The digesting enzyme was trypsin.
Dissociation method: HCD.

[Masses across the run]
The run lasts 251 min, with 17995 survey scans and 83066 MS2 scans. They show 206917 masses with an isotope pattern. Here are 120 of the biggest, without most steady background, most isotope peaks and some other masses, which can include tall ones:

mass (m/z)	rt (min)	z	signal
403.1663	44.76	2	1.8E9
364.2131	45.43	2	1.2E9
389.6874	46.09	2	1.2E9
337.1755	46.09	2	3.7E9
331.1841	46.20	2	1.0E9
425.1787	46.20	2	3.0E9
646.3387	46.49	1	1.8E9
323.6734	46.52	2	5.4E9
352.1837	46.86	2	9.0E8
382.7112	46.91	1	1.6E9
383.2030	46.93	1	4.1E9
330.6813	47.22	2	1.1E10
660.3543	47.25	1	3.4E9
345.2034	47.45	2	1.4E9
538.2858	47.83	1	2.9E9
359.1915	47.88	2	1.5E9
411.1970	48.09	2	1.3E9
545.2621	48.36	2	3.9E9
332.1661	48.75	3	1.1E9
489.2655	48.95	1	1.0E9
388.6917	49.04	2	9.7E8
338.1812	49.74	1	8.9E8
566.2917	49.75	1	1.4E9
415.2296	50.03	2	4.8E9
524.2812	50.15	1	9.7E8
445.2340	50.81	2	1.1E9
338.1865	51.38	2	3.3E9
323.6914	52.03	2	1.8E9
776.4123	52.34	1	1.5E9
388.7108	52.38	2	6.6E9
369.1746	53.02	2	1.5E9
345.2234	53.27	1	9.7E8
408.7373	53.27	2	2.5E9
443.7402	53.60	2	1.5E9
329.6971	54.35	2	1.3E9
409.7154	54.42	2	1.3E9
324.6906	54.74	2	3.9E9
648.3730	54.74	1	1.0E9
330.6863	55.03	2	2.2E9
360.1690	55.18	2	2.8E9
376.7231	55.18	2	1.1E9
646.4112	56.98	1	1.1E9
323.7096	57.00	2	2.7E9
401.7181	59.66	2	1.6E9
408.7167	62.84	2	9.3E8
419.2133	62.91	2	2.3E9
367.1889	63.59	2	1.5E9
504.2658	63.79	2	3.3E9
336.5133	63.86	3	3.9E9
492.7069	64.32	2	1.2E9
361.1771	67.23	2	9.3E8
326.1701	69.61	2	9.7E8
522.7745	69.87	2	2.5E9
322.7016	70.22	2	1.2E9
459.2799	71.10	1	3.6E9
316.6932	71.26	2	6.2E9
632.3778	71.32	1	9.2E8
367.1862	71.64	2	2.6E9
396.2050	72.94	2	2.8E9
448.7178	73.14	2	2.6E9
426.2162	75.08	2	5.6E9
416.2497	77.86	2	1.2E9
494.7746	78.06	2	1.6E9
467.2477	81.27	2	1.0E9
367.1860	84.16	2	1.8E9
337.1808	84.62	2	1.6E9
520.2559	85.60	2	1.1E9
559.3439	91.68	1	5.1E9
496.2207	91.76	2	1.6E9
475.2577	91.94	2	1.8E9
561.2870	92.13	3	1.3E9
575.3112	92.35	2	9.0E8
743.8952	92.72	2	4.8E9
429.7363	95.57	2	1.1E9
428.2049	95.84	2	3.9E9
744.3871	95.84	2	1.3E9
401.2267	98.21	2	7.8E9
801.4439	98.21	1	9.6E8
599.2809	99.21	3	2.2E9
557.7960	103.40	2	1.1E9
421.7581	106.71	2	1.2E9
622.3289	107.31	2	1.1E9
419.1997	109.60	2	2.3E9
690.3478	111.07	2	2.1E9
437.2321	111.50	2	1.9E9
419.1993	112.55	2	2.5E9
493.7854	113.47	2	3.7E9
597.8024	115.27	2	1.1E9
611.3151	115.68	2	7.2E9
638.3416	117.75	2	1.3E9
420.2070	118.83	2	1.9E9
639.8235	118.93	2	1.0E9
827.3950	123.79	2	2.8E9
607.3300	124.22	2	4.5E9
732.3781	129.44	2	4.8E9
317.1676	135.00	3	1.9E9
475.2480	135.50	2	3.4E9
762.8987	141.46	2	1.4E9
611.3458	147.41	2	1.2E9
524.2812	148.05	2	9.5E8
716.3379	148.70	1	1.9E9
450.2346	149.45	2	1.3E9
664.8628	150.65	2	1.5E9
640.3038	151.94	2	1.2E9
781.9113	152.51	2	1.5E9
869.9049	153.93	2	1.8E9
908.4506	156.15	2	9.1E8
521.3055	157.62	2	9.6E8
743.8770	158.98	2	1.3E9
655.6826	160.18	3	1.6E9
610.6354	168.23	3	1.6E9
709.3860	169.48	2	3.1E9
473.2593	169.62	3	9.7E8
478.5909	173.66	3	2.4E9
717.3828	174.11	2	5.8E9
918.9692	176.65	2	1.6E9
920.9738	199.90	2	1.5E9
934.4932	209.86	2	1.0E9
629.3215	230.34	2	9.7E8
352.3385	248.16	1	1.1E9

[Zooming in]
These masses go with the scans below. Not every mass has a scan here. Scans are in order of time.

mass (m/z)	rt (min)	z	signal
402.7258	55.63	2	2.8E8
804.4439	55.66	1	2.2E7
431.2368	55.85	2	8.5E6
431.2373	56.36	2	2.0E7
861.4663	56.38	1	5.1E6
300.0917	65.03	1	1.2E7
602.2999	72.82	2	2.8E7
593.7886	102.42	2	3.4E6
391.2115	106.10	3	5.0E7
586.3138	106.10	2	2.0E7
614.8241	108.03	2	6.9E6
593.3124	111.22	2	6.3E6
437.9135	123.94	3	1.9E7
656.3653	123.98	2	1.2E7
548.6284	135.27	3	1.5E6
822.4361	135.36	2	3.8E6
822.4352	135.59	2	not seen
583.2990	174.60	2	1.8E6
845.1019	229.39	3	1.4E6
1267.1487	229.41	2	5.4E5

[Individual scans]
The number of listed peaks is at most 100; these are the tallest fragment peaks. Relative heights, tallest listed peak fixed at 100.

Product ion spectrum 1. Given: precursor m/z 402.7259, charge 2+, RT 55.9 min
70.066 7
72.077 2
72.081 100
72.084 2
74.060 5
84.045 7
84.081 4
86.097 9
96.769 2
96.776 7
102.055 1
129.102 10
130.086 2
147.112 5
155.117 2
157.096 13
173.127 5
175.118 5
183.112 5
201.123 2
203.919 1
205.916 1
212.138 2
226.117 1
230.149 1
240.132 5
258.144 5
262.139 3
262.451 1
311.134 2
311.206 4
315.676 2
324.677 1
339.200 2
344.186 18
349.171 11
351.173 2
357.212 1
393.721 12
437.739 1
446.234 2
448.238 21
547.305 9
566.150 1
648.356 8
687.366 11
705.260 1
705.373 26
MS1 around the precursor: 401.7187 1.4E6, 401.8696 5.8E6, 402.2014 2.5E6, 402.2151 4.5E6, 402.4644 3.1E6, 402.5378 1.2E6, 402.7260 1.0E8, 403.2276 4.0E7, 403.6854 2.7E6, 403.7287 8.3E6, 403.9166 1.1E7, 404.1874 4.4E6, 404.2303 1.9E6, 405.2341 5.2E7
Matches:
#1 VGTVVSDK (0.99)
Peak identities:
immonium V	72.08
immonium T	74.06
immonium K-NH3	84.08
a_2	129.10
y_1-NH3	130.09
y_1	147.11
b_2	157.10
internal-TV-CO	173.13
internal-TV-H2O	183.11
internal-TV	201.12
a_3	230.15
b_3-H2O	240.13
b_3	258.14
y_2	262.14
y_6-H2O++	315.68
y_6++	324.68
b_4-H2O	339.20
y_7-H2O++	344.19
y_3	349.17
b_4	357.21
precursor-H2O++	393.72
y_4	448.24
y_5	547.31
y_6	648.36
y_7-H2O	687.37
y_7	705.37

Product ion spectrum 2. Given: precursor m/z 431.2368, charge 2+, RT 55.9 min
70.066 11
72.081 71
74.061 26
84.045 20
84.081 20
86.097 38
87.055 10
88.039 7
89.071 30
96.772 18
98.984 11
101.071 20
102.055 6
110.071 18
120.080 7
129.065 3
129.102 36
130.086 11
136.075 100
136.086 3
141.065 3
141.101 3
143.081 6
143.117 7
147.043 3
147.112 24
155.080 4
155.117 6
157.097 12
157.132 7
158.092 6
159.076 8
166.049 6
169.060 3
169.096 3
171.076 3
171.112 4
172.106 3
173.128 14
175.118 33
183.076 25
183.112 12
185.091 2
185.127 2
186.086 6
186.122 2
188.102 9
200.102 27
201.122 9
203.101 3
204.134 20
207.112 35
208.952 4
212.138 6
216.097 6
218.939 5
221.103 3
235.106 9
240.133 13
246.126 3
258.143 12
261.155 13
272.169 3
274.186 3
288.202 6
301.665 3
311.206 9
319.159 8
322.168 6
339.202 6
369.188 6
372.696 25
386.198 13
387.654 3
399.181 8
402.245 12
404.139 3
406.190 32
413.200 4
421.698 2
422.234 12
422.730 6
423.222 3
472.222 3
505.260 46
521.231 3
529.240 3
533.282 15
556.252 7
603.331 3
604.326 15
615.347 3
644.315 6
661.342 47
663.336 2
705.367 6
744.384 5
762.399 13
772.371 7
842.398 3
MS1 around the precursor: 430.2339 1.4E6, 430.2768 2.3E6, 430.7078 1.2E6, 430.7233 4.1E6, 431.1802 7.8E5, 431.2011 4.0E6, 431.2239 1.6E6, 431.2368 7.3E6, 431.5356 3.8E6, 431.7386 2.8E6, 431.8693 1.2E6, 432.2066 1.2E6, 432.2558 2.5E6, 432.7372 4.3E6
Relative to scan 1, this peptide measures about 57.02 Da heavier. The peaks in common include that scan's b_2, b_3 and y_1. Shifted by that mass: that scan's y_2 to 319.16, y_3 to 406.19, y_4 to 505.26, y_5 to 604.33, y_6 to 705.37.
Matches:
#1 VGTVVSD[+57.0215]K (0.75)
#2 none of these (0.25)
Peak identities:
immonium V	72.08
immonium T	74.06
immonium K-NH3	84.08
a_2	129.10
y_1-NH3	130.09
y_1	147.11
b_2	157.10
b_3-H2O	240.13
b_3	258.14
y_2	319.16
b_4-H2O	339.20
y_7-H2O++	372.70
y_3	406.19
precursor-H2O++	422.23
y_4	505.26
y_5	604.33
y_6	705.37
y_7-H2O	744.38
y_7	762.40

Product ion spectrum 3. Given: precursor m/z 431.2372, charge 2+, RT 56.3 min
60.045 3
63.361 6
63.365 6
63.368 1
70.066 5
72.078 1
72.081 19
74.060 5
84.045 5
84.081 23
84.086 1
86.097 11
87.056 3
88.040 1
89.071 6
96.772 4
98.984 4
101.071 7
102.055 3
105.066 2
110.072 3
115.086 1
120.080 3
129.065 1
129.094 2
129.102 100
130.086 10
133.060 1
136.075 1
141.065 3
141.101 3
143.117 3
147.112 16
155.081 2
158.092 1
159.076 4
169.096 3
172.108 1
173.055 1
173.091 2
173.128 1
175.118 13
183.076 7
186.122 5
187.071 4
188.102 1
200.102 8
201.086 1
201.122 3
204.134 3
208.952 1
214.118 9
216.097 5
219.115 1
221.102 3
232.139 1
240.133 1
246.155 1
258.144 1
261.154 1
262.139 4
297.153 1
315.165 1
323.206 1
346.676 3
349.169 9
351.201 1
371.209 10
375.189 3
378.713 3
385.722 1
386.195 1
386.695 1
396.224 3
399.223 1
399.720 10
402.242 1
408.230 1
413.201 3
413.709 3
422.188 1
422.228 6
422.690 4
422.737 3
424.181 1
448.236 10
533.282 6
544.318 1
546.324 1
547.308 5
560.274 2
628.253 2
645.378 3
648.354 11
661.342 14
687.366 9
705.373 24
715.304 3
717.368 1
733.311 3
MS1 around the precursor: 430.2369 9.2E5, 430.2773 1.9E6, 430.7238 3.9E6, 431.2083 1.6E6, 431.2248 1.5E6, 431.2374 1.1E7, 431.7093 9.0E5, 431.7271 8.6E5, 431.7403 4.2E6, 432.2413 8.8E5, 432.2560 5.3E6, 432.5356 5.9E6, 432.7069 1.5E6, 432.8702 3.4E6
Relative to scan 1, this peptide measures about 57.02 Da heavier. Recurring here: that scan's y_1, y_2, y_3, y_4, y_5, y_6 and y_7. Shifted by that mass: scan 1's b_2 to 214.12, b_3 to 315.17.
Matches:
#1 [+57.0215]-VGTVVSDK (0.85)
#2 none of these (0.15)
Peak identities:
immonium S	60.05
immonium V	72.08
immonium T	74.06
immonium K-NH3	84.08
immonium D	88.04
a_1	129.10
y_1-NH3	130.09
internal-GT-H2O	141.07
y_1	147.11
internal-GT	159.08
internal-TV-CO	173.13
a_2	186.12
internal-TV	201.12
b_2	214.12
internal-GTV-H2O	240.13
internal-GTV	258.14
y_2	262.14
b_3-H2O	297.15
b_3	315.17
y_3	349.17
b_4-H2O	396.22
precursor-H2O++	422.23
y_4	448.24
y_5	547.31
y_6	648.35
y_7-H2O	687.37
y_7	705.37

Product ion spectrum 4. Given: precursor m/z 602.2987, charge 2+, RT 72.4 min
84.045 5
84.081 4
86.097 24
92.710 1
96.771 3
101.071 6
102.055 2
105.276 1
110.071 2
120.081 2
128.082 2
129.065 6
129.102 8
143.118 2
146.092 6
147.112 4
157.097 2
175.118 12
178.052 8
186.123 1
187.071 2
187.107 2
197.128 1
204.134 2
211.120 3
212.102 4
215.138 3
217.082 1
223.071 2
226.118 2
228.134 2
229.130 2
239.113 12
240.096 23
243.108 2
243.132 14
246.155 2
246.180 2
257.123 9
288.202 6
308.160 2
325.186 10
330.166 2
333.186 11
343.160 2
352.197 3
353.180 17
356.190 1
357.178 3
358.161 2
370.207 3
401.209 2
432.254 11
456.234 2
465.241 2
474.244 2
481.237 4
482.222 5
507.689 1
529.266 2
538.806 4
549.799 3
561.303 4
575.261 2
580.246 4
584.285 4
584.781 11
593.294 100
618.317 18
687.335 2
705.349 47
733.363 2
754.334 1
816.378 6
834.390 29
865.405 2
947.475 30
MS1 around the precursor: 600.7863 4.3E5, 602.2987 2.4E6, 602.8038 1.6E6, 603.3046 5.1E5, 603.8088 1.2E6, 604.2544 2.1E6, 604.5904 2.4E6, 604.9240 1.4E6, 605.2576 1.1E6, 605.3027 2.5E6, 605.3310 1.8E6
Matches:
#1 QQLESGEVSAR (0.99)
Peak identities:
immonium E-H2O	84.05
immonium L/I	86.10
a_1	101.07
immonium E	102.06
y_1	175.12
internal-GE	187.07
internal-VS	187.11
internal-LE-CO	215.14
internal-ES	217.08
a_2	229.13
b_2-H2O	239.11
b_2-NH3	240.10
internal-LE	243.13
y_2	246.16
b_2	257.12
internal-LES	330.17
y_3	333.19
b_3-H2O	352.20
y_7++	353.18
b_3	370.21
y_4	432.25
y_9-H2O++	465.24
y_9++	474.24
b_4-H2O	481.24
b_4-NH3	482.22
y_10-H2O++	529.27
precursor-H2O++	593.29
y_6	618.32
y_7-H2O	687.34
y_7	705.35
b_7-H2O	754.33
y_8-H2O	816.38
y_8	834.39
y_9	947.48

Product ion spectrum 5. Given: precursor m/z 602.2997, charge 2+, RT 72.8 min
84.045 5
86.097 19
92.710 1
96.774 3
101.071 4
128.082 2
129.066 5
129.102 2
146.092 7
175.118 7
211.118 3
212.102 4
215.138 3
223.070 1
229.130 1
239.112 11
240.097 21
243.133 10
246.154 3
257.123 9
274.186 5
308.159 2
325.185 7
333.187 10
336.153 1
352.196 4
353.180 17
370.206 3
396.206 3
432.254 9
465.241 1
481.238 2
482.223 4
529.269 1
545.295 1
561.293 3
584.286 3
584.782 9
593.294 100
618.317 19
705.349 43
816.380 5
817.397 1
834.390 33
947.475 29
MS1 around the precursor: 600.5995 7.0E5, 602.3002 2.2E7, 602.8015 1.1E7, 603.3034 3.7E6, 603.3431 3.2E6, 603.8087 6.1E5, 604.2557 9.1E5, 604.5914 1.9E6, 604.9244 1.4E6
Same precursor as scan 4 and at about the same time. Recurring here: that scan's y_2, y_3, y_4, y_6, y_7, y_7++, y_8 and y_9.
Matches:
#1 QQLESGEVSAR (0.99)
Peak identities:
immonium E-H2O	84.05
immonium L/I	86.10
a_1	101.07
y_1	175.12
internal-LE-CO	215.14
a_2	229.13
b_2-H2O	239.11
b_2-NH3	240.10
internal-LE	243.13
y_2	246.15
b_2	257.12
y_3	333.19
b_3-H2O	352.20
y_7++	353.18
b_3	370.21
y_4	432.25
b_4-H2O	481.24
b_4-NH3	482.22
y_10-H2O++	529.27
y_5	561.29
precursor-H2O++	593.29
y_6	618.32
y_7	705.35
y_8-H2O	816.38
y_8	834.39
y_9	947.48

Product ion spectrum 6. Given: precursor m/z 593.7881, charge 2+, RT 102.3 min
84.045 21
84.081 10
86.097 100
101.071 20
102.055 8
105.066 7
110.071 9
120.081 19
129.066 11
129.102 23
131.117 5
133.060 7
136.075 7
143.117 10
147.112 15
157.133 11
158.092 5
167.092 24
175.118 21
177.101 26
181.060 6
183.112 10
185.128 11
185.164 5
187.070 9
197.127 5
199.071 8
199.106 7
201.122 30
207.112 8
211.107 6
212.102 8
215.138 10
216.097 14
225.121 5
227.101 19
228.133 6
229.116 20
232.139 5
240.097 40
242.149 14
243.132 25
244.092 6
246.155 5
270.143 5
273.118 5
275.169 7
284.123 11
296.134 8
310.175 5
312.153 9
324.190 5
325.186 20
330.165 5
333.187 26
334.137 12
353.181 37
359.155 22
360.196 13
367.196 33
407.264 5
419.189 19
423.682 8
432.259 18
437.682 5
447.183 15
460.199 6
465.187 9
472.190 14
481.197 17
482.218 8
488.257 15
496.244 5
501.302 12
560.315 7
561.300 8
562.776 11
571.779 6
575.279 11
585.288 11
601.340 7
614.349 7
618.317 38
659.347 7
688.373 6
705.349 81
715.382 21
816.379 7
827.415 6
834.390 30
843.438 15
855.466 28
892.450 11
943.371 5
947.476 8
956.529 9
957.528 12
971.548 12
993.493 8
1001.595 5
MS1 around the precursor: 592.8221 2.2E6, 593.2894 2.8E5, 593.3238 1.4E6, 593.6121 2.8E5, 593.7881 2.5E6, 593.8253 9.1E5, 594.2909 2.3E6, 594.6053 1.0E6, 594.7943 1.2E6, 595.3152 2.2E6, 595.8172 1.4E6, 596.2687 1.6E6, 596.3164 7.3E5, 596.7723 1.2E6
Against scan 4, the neutral mass is about 17.02 Da lighter. Recurring here: scan 4's y_1, y_2, y_3, y_4, y_6, y_7, y_8 and y_9. Shifted by that mass: that scan's b_2 to 240.10, b_3 to 353.18.
Matches:
#1 [-17.0265]-QQLESGEVSAR (0.99)
Peak identities:
a_1	84.05
immonium L/I	86.10
immonium Q	101.07
immonium E	102.06
y_1-NH3	158.09
y_1	175.12
a_2	212.10
b_2	240.10
y_2	246.16
internal-LES-H2O	312.15
a_3	325.19
internal-LES	330.17
y_3	333.19
b_3	353.18
y_4	432.26
b_4	482.22
y_5	561.30
y_6	618.32
y_7	705.35
y_8-H2O	816.38
y_8	834.39
y_9	947.48

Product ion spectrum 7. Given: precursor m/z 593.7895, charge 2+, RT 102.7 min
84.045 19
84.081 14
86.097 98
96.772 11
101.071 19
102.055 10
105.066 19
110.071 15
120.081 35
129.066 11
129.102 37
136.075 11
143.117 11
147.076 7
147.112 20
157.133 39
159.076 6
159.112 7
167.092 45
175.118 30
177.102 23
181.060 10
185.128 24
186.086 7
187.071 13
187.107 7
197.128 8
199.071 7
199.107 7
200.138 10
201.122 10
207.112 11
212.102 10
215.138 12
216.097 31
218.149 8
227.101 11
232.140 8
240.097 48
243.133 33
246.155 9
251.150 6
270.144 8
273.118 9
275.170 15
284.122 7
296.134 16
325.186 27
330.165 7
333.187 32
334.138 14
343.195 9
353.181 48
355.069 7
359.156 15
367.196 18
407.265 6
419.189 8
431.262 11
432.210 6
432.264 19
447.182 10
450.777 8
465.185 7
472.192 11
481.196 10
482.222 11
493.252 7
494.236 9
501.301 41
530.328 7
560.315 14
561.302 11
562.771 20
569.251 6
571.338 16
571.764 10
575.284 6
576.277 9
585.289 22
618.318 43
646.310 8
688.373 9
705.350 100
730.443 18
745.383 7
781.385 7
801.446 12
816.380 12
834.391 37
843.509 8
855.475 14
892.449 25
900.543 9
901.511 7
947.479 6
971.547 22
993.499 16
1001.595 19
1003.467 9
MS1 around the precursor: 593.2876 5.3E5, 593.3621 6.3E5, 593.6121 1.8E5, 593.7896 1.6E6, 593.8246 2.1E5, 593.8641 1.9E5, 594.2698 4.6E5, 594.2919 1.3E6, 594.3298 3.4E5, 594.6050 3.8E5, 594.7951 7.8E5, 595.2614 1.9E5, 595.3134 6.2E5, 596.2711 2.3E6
Same precursor as scan 6 and at about the same time. The peaks in common include scan 6's y_1, y_2, y_3, y_5, y_6, y_7, y_8 and y_9.
Matches:
#1 [-17.0265]-QQLESGEVSAR (0.99)
Peak identities:
a_1	84.05
immonium L/I	86.10
immonium Q	101.07
immonium E	102.06
y_1	175.12
a_2	212.10
b_2	240.10
y_2	246.16
a_3	325.19
internal-LES	330.17
y_3	333.19
b_3	353.18
b_4	482.22
y_5	561.30
b_5	569.25
y_6	618.32
y_7	705.35
y_8-H2O	816.38
y_8	834.39
y_9	947.48

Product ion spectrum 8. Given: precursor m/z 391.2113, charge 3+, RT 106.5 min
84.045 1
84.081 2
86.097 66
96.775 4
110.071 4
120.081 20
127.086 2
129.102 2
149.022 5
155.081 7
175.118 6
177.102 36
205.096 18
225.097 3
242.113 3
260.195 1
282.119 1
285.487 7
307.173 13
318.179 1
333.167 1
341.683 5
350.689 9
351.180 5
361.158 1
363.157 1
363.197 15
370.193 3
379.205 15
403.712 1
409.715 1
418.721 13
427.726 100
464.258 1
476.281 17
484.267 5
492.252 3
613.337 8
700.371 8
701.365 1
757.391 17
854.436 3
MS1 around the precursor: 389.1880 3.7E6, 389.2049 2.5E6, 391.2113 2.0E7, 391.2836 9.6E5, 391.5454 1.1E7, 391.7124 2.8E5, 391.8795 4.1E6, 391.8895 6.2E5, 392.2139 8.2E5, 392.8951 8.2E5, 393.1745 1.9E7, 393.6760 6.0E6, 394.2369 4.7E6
Matches:
#1 GFIPGSHISTR (0.99)
Peak identities:
immonium L/I	86.10
immonium H	110.07
immonium F	120.08
internal-PG-CO	127.09
internal-PG	155.08
y_1	175.12
a_2	177.10
b_2	205.10
internal-SH	225.10
internal-PGS	242.11
internal-GSH	282.12
y_8+++	285.49
y_5++	307.17
b_3	318.18
y_6-H2O++	341.68
y_6++	350.69
y_3	363.20
y_7-H2O++	370.19
y_8-H2O++	418.72
y_8++	427.73
y_4	476.28
y_9++	484.27
internal-PGSHI	492.25
y_5	613.34
y_6	700.37
y_7	757.39
y_8	854.44

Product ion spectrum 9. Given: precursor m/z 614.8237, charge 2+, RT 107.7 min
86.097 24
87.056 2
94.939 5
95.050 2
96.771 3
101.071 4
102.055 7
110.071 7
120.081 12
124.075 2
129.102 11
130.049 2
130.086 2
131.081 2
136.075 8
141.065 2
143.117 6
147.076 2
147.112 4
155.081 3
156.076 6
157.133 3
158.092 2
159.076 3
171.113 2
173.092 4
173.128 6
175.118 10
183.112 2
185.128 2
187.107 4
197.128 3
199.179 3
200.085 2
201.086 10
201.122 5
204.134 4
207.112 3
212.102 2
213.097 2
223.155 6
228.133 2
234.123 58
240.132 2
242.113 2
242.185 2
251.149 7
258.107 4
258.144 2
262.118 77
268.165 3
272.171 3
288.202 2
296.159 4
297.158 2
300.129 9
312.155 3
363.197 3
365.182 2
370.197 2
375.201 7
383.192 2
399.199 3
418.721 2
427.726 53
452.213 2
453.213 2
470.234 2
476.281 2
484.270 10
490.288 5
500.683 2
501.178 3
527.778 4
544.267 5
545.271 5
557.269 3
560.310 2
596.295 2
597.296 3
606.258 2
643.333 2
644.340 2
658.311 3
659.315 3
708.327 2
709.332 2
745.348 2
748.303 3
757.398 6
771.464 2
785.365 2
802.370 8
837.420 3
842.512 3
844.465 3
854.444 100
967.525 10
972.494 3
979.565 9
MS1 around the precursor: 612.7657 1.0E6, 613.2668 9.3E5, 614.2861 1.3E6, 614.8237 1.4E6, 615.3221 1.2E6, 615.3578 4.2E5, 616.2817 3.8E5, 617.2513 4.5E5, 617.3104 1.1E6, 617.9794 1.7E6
Relative to scan 8, the neutral mass is about 57.02 Da heavier. Recurring here: that scan's y_1, y_3, y_4, y_7, y_8, y_8++ and y_9++. Shifted by that mass: that scan's b_2 to 262.12, b_3 to 375.20.
Matches:
#1 [+57.0215]-GFIPGSHISTR (0.60)
#2 none of these (0.40)
Peak identities:
immonium L/I	86.10
a_1	87.06
immonium H	110.07
immonium F	120.08
internal-PG	155.08
y_1-NH3	158.09
internal-IS-CO	173.13
y_1	175.12
internal-IS-H2O	183.11
internal-IS	201.12
internal-HI-CO	223.16
a_2	234.12
internal-PGS	242.11
internal-HI	251.15
b_2	262.12
internal-IPG	268.17
y_3	363.20
y_7-H2O++	370.20
b_3	375.20
y_8-H2O++	418.72
y_8++	427.73
y_4	476.28
y_9++	484.27
y_7	757.40
y_8-NH3	837.42
y_8	854.44
y_9	967.53

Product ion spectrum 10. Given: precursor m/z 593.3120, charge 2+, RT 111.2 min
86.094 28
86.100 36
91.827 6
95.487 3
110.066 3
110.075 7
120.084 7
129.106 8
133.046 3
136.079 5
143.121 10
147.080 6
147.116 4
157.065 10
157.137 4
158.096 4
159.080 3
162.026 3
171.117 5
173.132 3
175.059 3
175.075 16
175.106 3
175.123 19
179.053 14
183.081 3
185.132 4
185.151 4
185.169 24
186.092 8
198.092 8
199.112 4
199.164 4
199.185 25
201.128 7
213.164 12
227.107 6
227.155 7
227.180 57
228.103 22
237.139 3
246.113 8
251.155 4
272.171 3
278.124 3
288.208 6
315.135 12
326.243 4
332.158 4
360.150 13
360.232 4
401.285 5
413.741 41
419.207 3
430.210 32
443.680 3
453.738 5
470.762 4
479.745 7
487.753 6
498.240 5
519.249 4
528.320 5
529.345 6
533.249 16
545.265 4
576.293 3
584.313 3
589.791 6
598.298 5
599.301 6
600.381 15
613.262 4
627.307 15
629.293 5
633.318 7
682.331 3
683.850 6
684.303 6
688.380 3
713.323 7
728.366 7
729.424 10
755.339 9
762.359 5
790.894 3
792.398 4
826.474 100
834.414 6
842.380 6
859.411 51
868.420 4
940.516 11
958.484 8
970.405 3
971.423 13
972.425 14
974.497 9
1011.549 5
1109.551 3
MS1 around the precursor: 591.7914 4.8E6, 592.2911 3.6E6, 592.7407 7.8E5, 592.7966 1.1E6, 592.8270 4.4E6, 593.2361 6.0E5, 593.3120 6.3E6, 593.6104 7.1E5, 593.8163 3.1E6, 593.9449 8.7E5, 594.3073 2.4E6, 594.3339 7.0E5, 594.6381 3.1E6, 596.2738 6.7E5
Matches:
#1 SSANPEAQLIR (0.99)
Peak identities:
b_4	360.15
y_3	401.29
y_7++	413.74
y_8++	470.76
y_4	529.35
precursor-H2O++	584.31
y_5	600.38
y_6	729.42
y_7	826.47
y_8	940.52
y_9	1011.55

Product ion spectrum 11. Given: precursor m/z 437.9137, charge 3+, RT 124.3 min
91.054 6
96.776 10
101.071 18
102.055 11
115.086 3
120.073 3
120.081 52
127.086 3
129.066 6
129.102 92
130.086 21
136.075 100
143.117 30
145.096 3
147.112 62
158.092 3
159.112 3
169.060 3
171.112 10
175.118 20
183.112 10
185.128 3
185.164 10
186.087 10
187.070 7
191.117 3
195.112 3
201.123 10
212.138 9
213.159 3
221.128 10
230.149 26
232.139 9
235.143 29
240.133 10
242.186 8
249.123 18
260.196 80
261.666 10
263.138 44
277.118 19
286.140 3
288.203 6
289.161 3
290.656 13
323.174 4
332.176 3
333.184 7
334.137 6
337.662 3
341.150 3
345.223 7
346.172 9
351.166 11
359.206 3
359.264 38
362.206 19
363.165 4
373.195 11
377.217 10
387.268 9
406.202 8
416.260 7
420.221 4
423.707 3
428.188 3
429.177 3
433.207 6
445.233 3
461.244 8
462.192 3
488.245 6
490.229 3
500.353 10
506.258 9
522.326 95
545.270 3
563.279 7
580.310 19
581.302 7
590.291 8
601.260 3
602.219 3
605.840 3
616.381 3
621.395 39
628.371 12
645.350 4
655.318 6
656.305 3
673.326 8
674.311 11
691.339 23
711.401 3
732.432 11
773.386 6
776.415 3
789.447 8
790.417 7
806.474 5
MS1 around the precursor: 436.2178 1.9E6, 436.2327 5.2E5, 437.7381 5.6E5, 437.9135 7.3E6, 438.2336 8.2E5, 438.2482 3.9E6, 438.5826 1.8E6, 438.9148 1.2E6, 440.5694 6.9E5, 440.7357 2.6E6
Matches:
#1 TKFEGQVYVLK (0.99)
Peak identities:
immonium Q	101.07
immonium E	102.06
immonium F	120.08
y_1-H2O	129.10
y_1-NH3	130.09
immonium Y	136.08
y_1	147.11
internal-GQ-CO	158.09
internal-EG-H2O	169.06
internal-VL-CO	185.16
internal-GQ	186.09
internal-EG	187.07
b_2-H2O	212.14
internal-VL	213.16
b_2	230.15
internal-VY-CO	235.14
y_2-H2O	242.19
internal-FE-CO	249.12
y_2	260.20
y_4++	261.67
internal-VY	263.14
internal-FE	277.12
internal-FEG	334.14
b_6-NH3++	337.66
b_6++	346.17
b_3-H2O	359.21
y_3	359.26
internal-VYV	362.21
b_3	377.22
b_4-H2O	488.25
b_4	506.26
y_4	522.33
b_5-H2O	545.27
b_5	563.28
y_10++	605.84
y_5	621.40
b_6-H2O	673.33
b_6-NH3	674.31
b_6	691.34
y_6-NH3	732.43
b_7-NH3	773.39
y_7-NH3	789.45
y_7	806.47

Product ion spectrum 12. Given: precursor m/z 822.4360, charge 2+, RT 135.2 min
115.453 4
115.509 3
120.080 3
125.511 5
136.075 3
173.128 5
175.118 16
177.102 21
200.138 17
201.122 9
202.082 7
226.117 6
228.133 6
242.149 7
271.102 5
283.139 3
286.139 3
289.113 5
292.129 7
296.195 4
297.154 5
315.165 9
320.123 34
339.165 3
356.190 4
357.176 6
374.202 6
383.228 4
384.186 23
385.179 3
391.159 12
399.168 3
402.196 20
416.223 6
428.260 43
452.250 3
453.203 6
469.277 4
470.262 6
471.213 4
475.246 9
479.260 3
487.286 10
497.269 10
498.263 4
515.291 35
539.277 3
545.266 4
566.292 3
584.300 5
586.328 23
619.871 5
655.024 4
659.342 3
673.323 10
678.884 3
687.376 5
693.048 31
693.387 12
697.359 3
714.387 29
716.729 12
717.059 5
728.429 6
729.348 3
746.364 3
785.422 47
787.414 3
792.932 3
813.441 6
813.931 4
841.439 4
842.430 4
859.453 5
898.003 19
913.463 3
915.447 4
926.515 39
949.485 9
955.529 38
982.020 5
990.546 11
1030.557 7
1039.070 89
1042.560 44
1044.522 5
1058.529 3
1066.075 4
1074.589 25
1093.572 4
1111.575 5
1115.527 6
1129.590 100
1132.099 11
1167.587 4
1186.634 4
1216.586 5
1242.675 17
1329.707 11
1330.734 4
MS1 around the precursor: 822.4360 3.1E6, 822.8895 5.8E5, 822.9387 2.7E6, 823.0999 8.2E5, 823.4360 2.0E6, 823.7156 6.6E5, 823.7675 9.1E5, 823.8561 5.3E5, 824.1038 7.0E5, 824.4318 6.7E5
Matches:
#1 LSNSLSSGLAQASPGVR (0.99)
Peak identities:
a_2	173.13
y_1	175.12
b_2	201.12
internal-SN	202.08
internal-GLA	242.15
internal-SNS-H2O	271.10
internal-SNS	289.11
b_3-H2O	297.15
b_3	315.17
a_4	374.20
b_4-H2O	384.19
b_4	402.20
y_4	428.26
b_5-H2O	497.27
b_6-H2O	584.30
y_6	586.33
y_7-NH3	697.36
y_7	714.39
b_8	746.36
y_8	785.42
b_9-H2O	841.44
b_9-NH3	842.43
b_9	859.45
b_10-NH3	913.46
y_10	955.53
y_11	1042.56
b_12-H2O	1111.58
b_12	1129.59
y_13	1242.68
y_14	1329.71

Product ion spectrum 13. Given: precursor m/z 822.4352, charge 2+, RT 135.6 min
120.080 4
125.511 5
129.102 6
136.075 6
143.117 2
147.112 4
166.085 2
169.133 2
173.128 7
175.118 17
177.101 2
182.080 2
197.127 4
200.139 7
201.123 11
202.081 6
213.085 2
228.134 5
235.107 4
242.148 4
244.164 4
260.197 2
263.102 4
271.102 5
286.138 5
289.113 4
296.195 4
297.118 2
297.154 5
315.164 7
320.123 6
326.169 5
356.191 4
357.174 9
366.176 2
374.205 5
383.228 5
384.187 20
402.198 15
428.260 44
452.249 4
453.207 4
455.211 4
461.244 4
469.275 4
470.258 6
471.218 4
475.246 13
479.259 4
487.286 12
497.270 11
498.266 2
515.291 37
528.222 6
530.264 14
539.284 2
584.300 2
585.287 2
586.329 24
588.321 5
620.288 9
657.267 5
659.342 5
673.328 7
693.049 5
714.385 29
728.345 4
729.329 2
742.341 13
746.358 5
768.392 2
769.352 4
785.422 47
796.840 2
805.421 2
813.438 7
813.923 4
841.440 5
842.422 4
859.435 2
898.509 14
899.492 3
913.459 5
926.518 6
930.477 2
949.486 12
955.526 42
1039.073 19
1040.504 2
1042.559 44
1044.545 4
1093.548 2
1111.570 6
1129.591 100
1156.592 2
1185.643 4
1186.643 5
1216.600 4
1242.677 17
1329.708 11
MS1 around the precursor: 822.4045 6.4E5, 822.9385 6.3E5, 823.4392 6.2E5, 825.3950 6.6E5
The same precursor as scan 12 and at about the same time. Shared peaks include scan 12's y_4, y_6, y_7, y_8, y_10, y_11, y_13 and y_14.
Matches:
#1 LSNSLSSGLAQASPGVR (0.99)
Peak identities:
a_2	173.13
y_1	175.12
b_2	201.12
internal-SN	202.08
internal-GLA	242.15
internal-SNS-H2O	271.10
internal-SNS	289.11
b_3-H2O	297.15
b_3	315.16
a_4	374.21
b_4-H2O	384.19
b_4	402.20
y_4	428.26
b_5-H2O	497.27
y_5-NH3	498.27
b_6-H2O	584.30
b_6-NH3	585.29
y_6	586.33
y_7	714.39
b_8-H2O	728.35
b_8-NH3	729.33
b_8	746.36
y_8-NH3	768.39
y_8	785.42
precursor-H2O++	813.44
precursor-NH3++	813.92
b_9-H2O	841.44
b_9-NH3	842.42
y_9	898.51
b_10-NH3	913.46
b_10	930.48
y_10	955.53
y_11	1042.56
b_12-H2O	1111.57
b_12	1129.59
b_13	1216.60
y_13	1242.68
y_14	1329.71

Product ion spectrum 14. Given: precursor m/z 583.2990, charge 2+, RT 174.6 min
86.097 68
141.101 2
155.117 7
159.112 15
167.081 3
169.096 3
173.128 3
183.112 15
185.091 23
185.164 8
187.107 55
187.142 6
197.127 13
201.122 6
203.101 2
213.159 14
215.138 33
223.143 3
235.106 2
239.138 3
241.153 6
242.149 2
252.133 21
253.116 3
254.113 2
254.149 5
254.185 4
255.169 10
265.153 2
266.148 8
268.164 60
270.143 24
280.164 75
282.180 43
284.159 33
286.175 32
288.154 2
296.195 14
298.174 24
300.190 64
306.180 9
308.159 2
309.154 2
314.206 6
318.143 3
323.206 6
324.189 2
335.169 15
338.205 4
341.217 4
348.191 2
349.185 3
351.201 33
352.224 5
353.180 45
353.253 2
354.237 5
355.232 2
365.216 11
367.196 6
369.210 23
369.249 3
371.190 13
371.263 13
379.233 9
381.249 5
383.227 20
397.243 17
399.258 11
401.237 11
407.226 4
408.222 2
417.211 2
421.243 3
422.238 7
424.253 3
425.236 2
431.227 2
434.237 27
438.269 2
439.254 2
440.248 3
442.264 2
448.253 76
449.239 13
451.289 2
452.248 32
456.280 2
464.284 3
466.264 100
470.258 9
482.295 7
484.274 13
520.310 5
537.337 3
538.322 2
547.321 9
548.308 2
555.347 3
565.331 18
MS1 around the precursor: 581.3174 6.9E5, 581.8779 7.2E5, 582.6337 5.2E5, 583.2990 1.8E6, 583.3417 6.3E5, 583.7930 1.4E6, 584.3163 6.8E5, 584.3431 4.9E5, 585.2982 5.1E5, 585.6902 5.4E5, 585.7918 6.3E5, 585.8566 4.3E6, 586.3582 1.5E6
Matches: unidentified

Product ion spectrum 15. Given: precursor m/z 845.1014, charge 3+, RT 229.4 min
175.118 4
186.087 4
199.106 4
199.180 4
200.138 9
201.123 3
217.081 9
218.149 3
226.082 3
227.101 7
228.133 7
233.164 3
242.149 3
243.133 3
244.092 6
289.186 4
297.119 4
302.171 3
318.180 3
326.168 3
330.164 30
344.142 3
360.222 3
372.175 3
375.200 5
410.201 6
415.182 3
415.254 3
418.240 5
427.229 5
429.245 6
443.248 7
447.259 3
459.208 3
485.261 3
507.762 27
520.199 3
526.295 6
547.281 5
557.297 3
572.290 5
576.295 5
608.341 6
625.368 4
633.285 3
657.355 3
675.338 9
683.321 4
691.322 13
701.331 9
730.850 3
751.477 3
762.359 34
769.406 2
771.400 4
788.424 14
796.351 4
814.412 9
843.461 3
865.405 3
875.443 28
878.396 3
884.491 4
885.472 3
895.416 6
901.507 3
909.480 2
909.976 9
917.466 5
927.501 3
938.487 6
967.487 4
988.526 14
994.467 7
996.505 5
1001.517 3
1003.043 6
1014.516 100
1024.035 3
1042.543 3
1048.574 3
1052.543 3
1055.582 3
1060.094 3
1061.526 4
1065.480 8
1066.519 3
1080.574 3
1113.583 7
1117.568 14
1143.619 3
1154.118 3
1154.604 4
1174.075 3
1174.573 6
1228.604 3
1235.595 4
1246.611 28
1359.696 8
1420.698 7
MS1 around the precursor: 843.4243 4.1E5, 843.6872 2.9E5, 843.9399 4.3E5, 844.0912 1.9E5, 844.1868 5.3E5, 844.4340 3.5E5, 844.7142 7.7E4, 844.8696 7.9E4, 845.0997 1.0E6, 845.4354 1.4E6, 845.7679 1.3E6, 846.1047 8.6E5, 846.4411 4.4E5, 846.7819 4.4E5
Matches:
#1 ANAGLVVYLFENEVPEIQEGSVR (0.99)
Peak identities:
y_1	175.12
b_2	186.09
internal-AGL	242.15
b_4-NH3	297.12
internal-EVP	326.17
b_5-NH3	410.20
y_4	418.24
b_5	427.23
y_9++	507.76
internal-FENE	520.20
b_6	526.30
y_5	547.28
y_10++	557.30
b_7-NH3	608.34
b_7	625.37
y_6	675.34
b_8-NH3	771.40
b_8	788.42
b_9-NH3	884.49
b_9	901.51
y_8	917.47
y_9-H2O	996.51
y_9	1014.52
b_10	1048.57
y_10	1113.58
b_13	1420.70

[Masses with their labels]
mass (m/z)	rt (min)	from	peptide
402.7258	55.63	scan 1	VGTVVSDK
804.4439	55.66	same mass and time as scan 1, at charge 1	VGTVVSDK
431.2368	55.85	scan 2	VGTVVSD[+57.0215]K (uncertain)
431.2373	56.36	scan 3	[+57.0215]-VGTVVSDK
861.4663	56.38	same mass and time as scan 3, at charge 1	[+57.0215]-VGTVVSDK
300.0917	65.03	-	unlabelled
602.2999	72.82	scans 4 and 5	QQLESGEVSAR
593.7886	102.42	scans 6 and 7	[-17.0265]-QQLESGEVSAR
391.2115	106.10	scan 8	GFIPGSHISTR
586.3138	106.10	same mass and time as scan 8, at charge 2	GFIPGSHISTR
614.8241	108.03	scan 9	[+57.0215]-GFIPGSHISTR (uncertain)
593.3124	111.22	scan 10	SSANPEAQLIR
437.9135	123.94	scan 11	TKFEGQVYVLK
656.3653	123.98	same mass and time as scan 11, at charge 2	TKFEGQVYVLK
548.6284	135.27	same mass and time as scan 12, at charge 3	LSNSLSSGLAQASPGVR
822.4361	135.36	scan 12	LSNSLSSGLAQASPGVR
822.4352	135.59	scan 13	LSNSLSSGLAQASPGVR
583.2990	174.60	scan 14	unlabelled
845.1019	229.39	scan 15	ANAGLVVYLFENEVPEIQEGSVR
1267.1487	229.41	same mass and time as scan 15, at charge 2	ANAGLVVYLFENEVPEIQEGSVR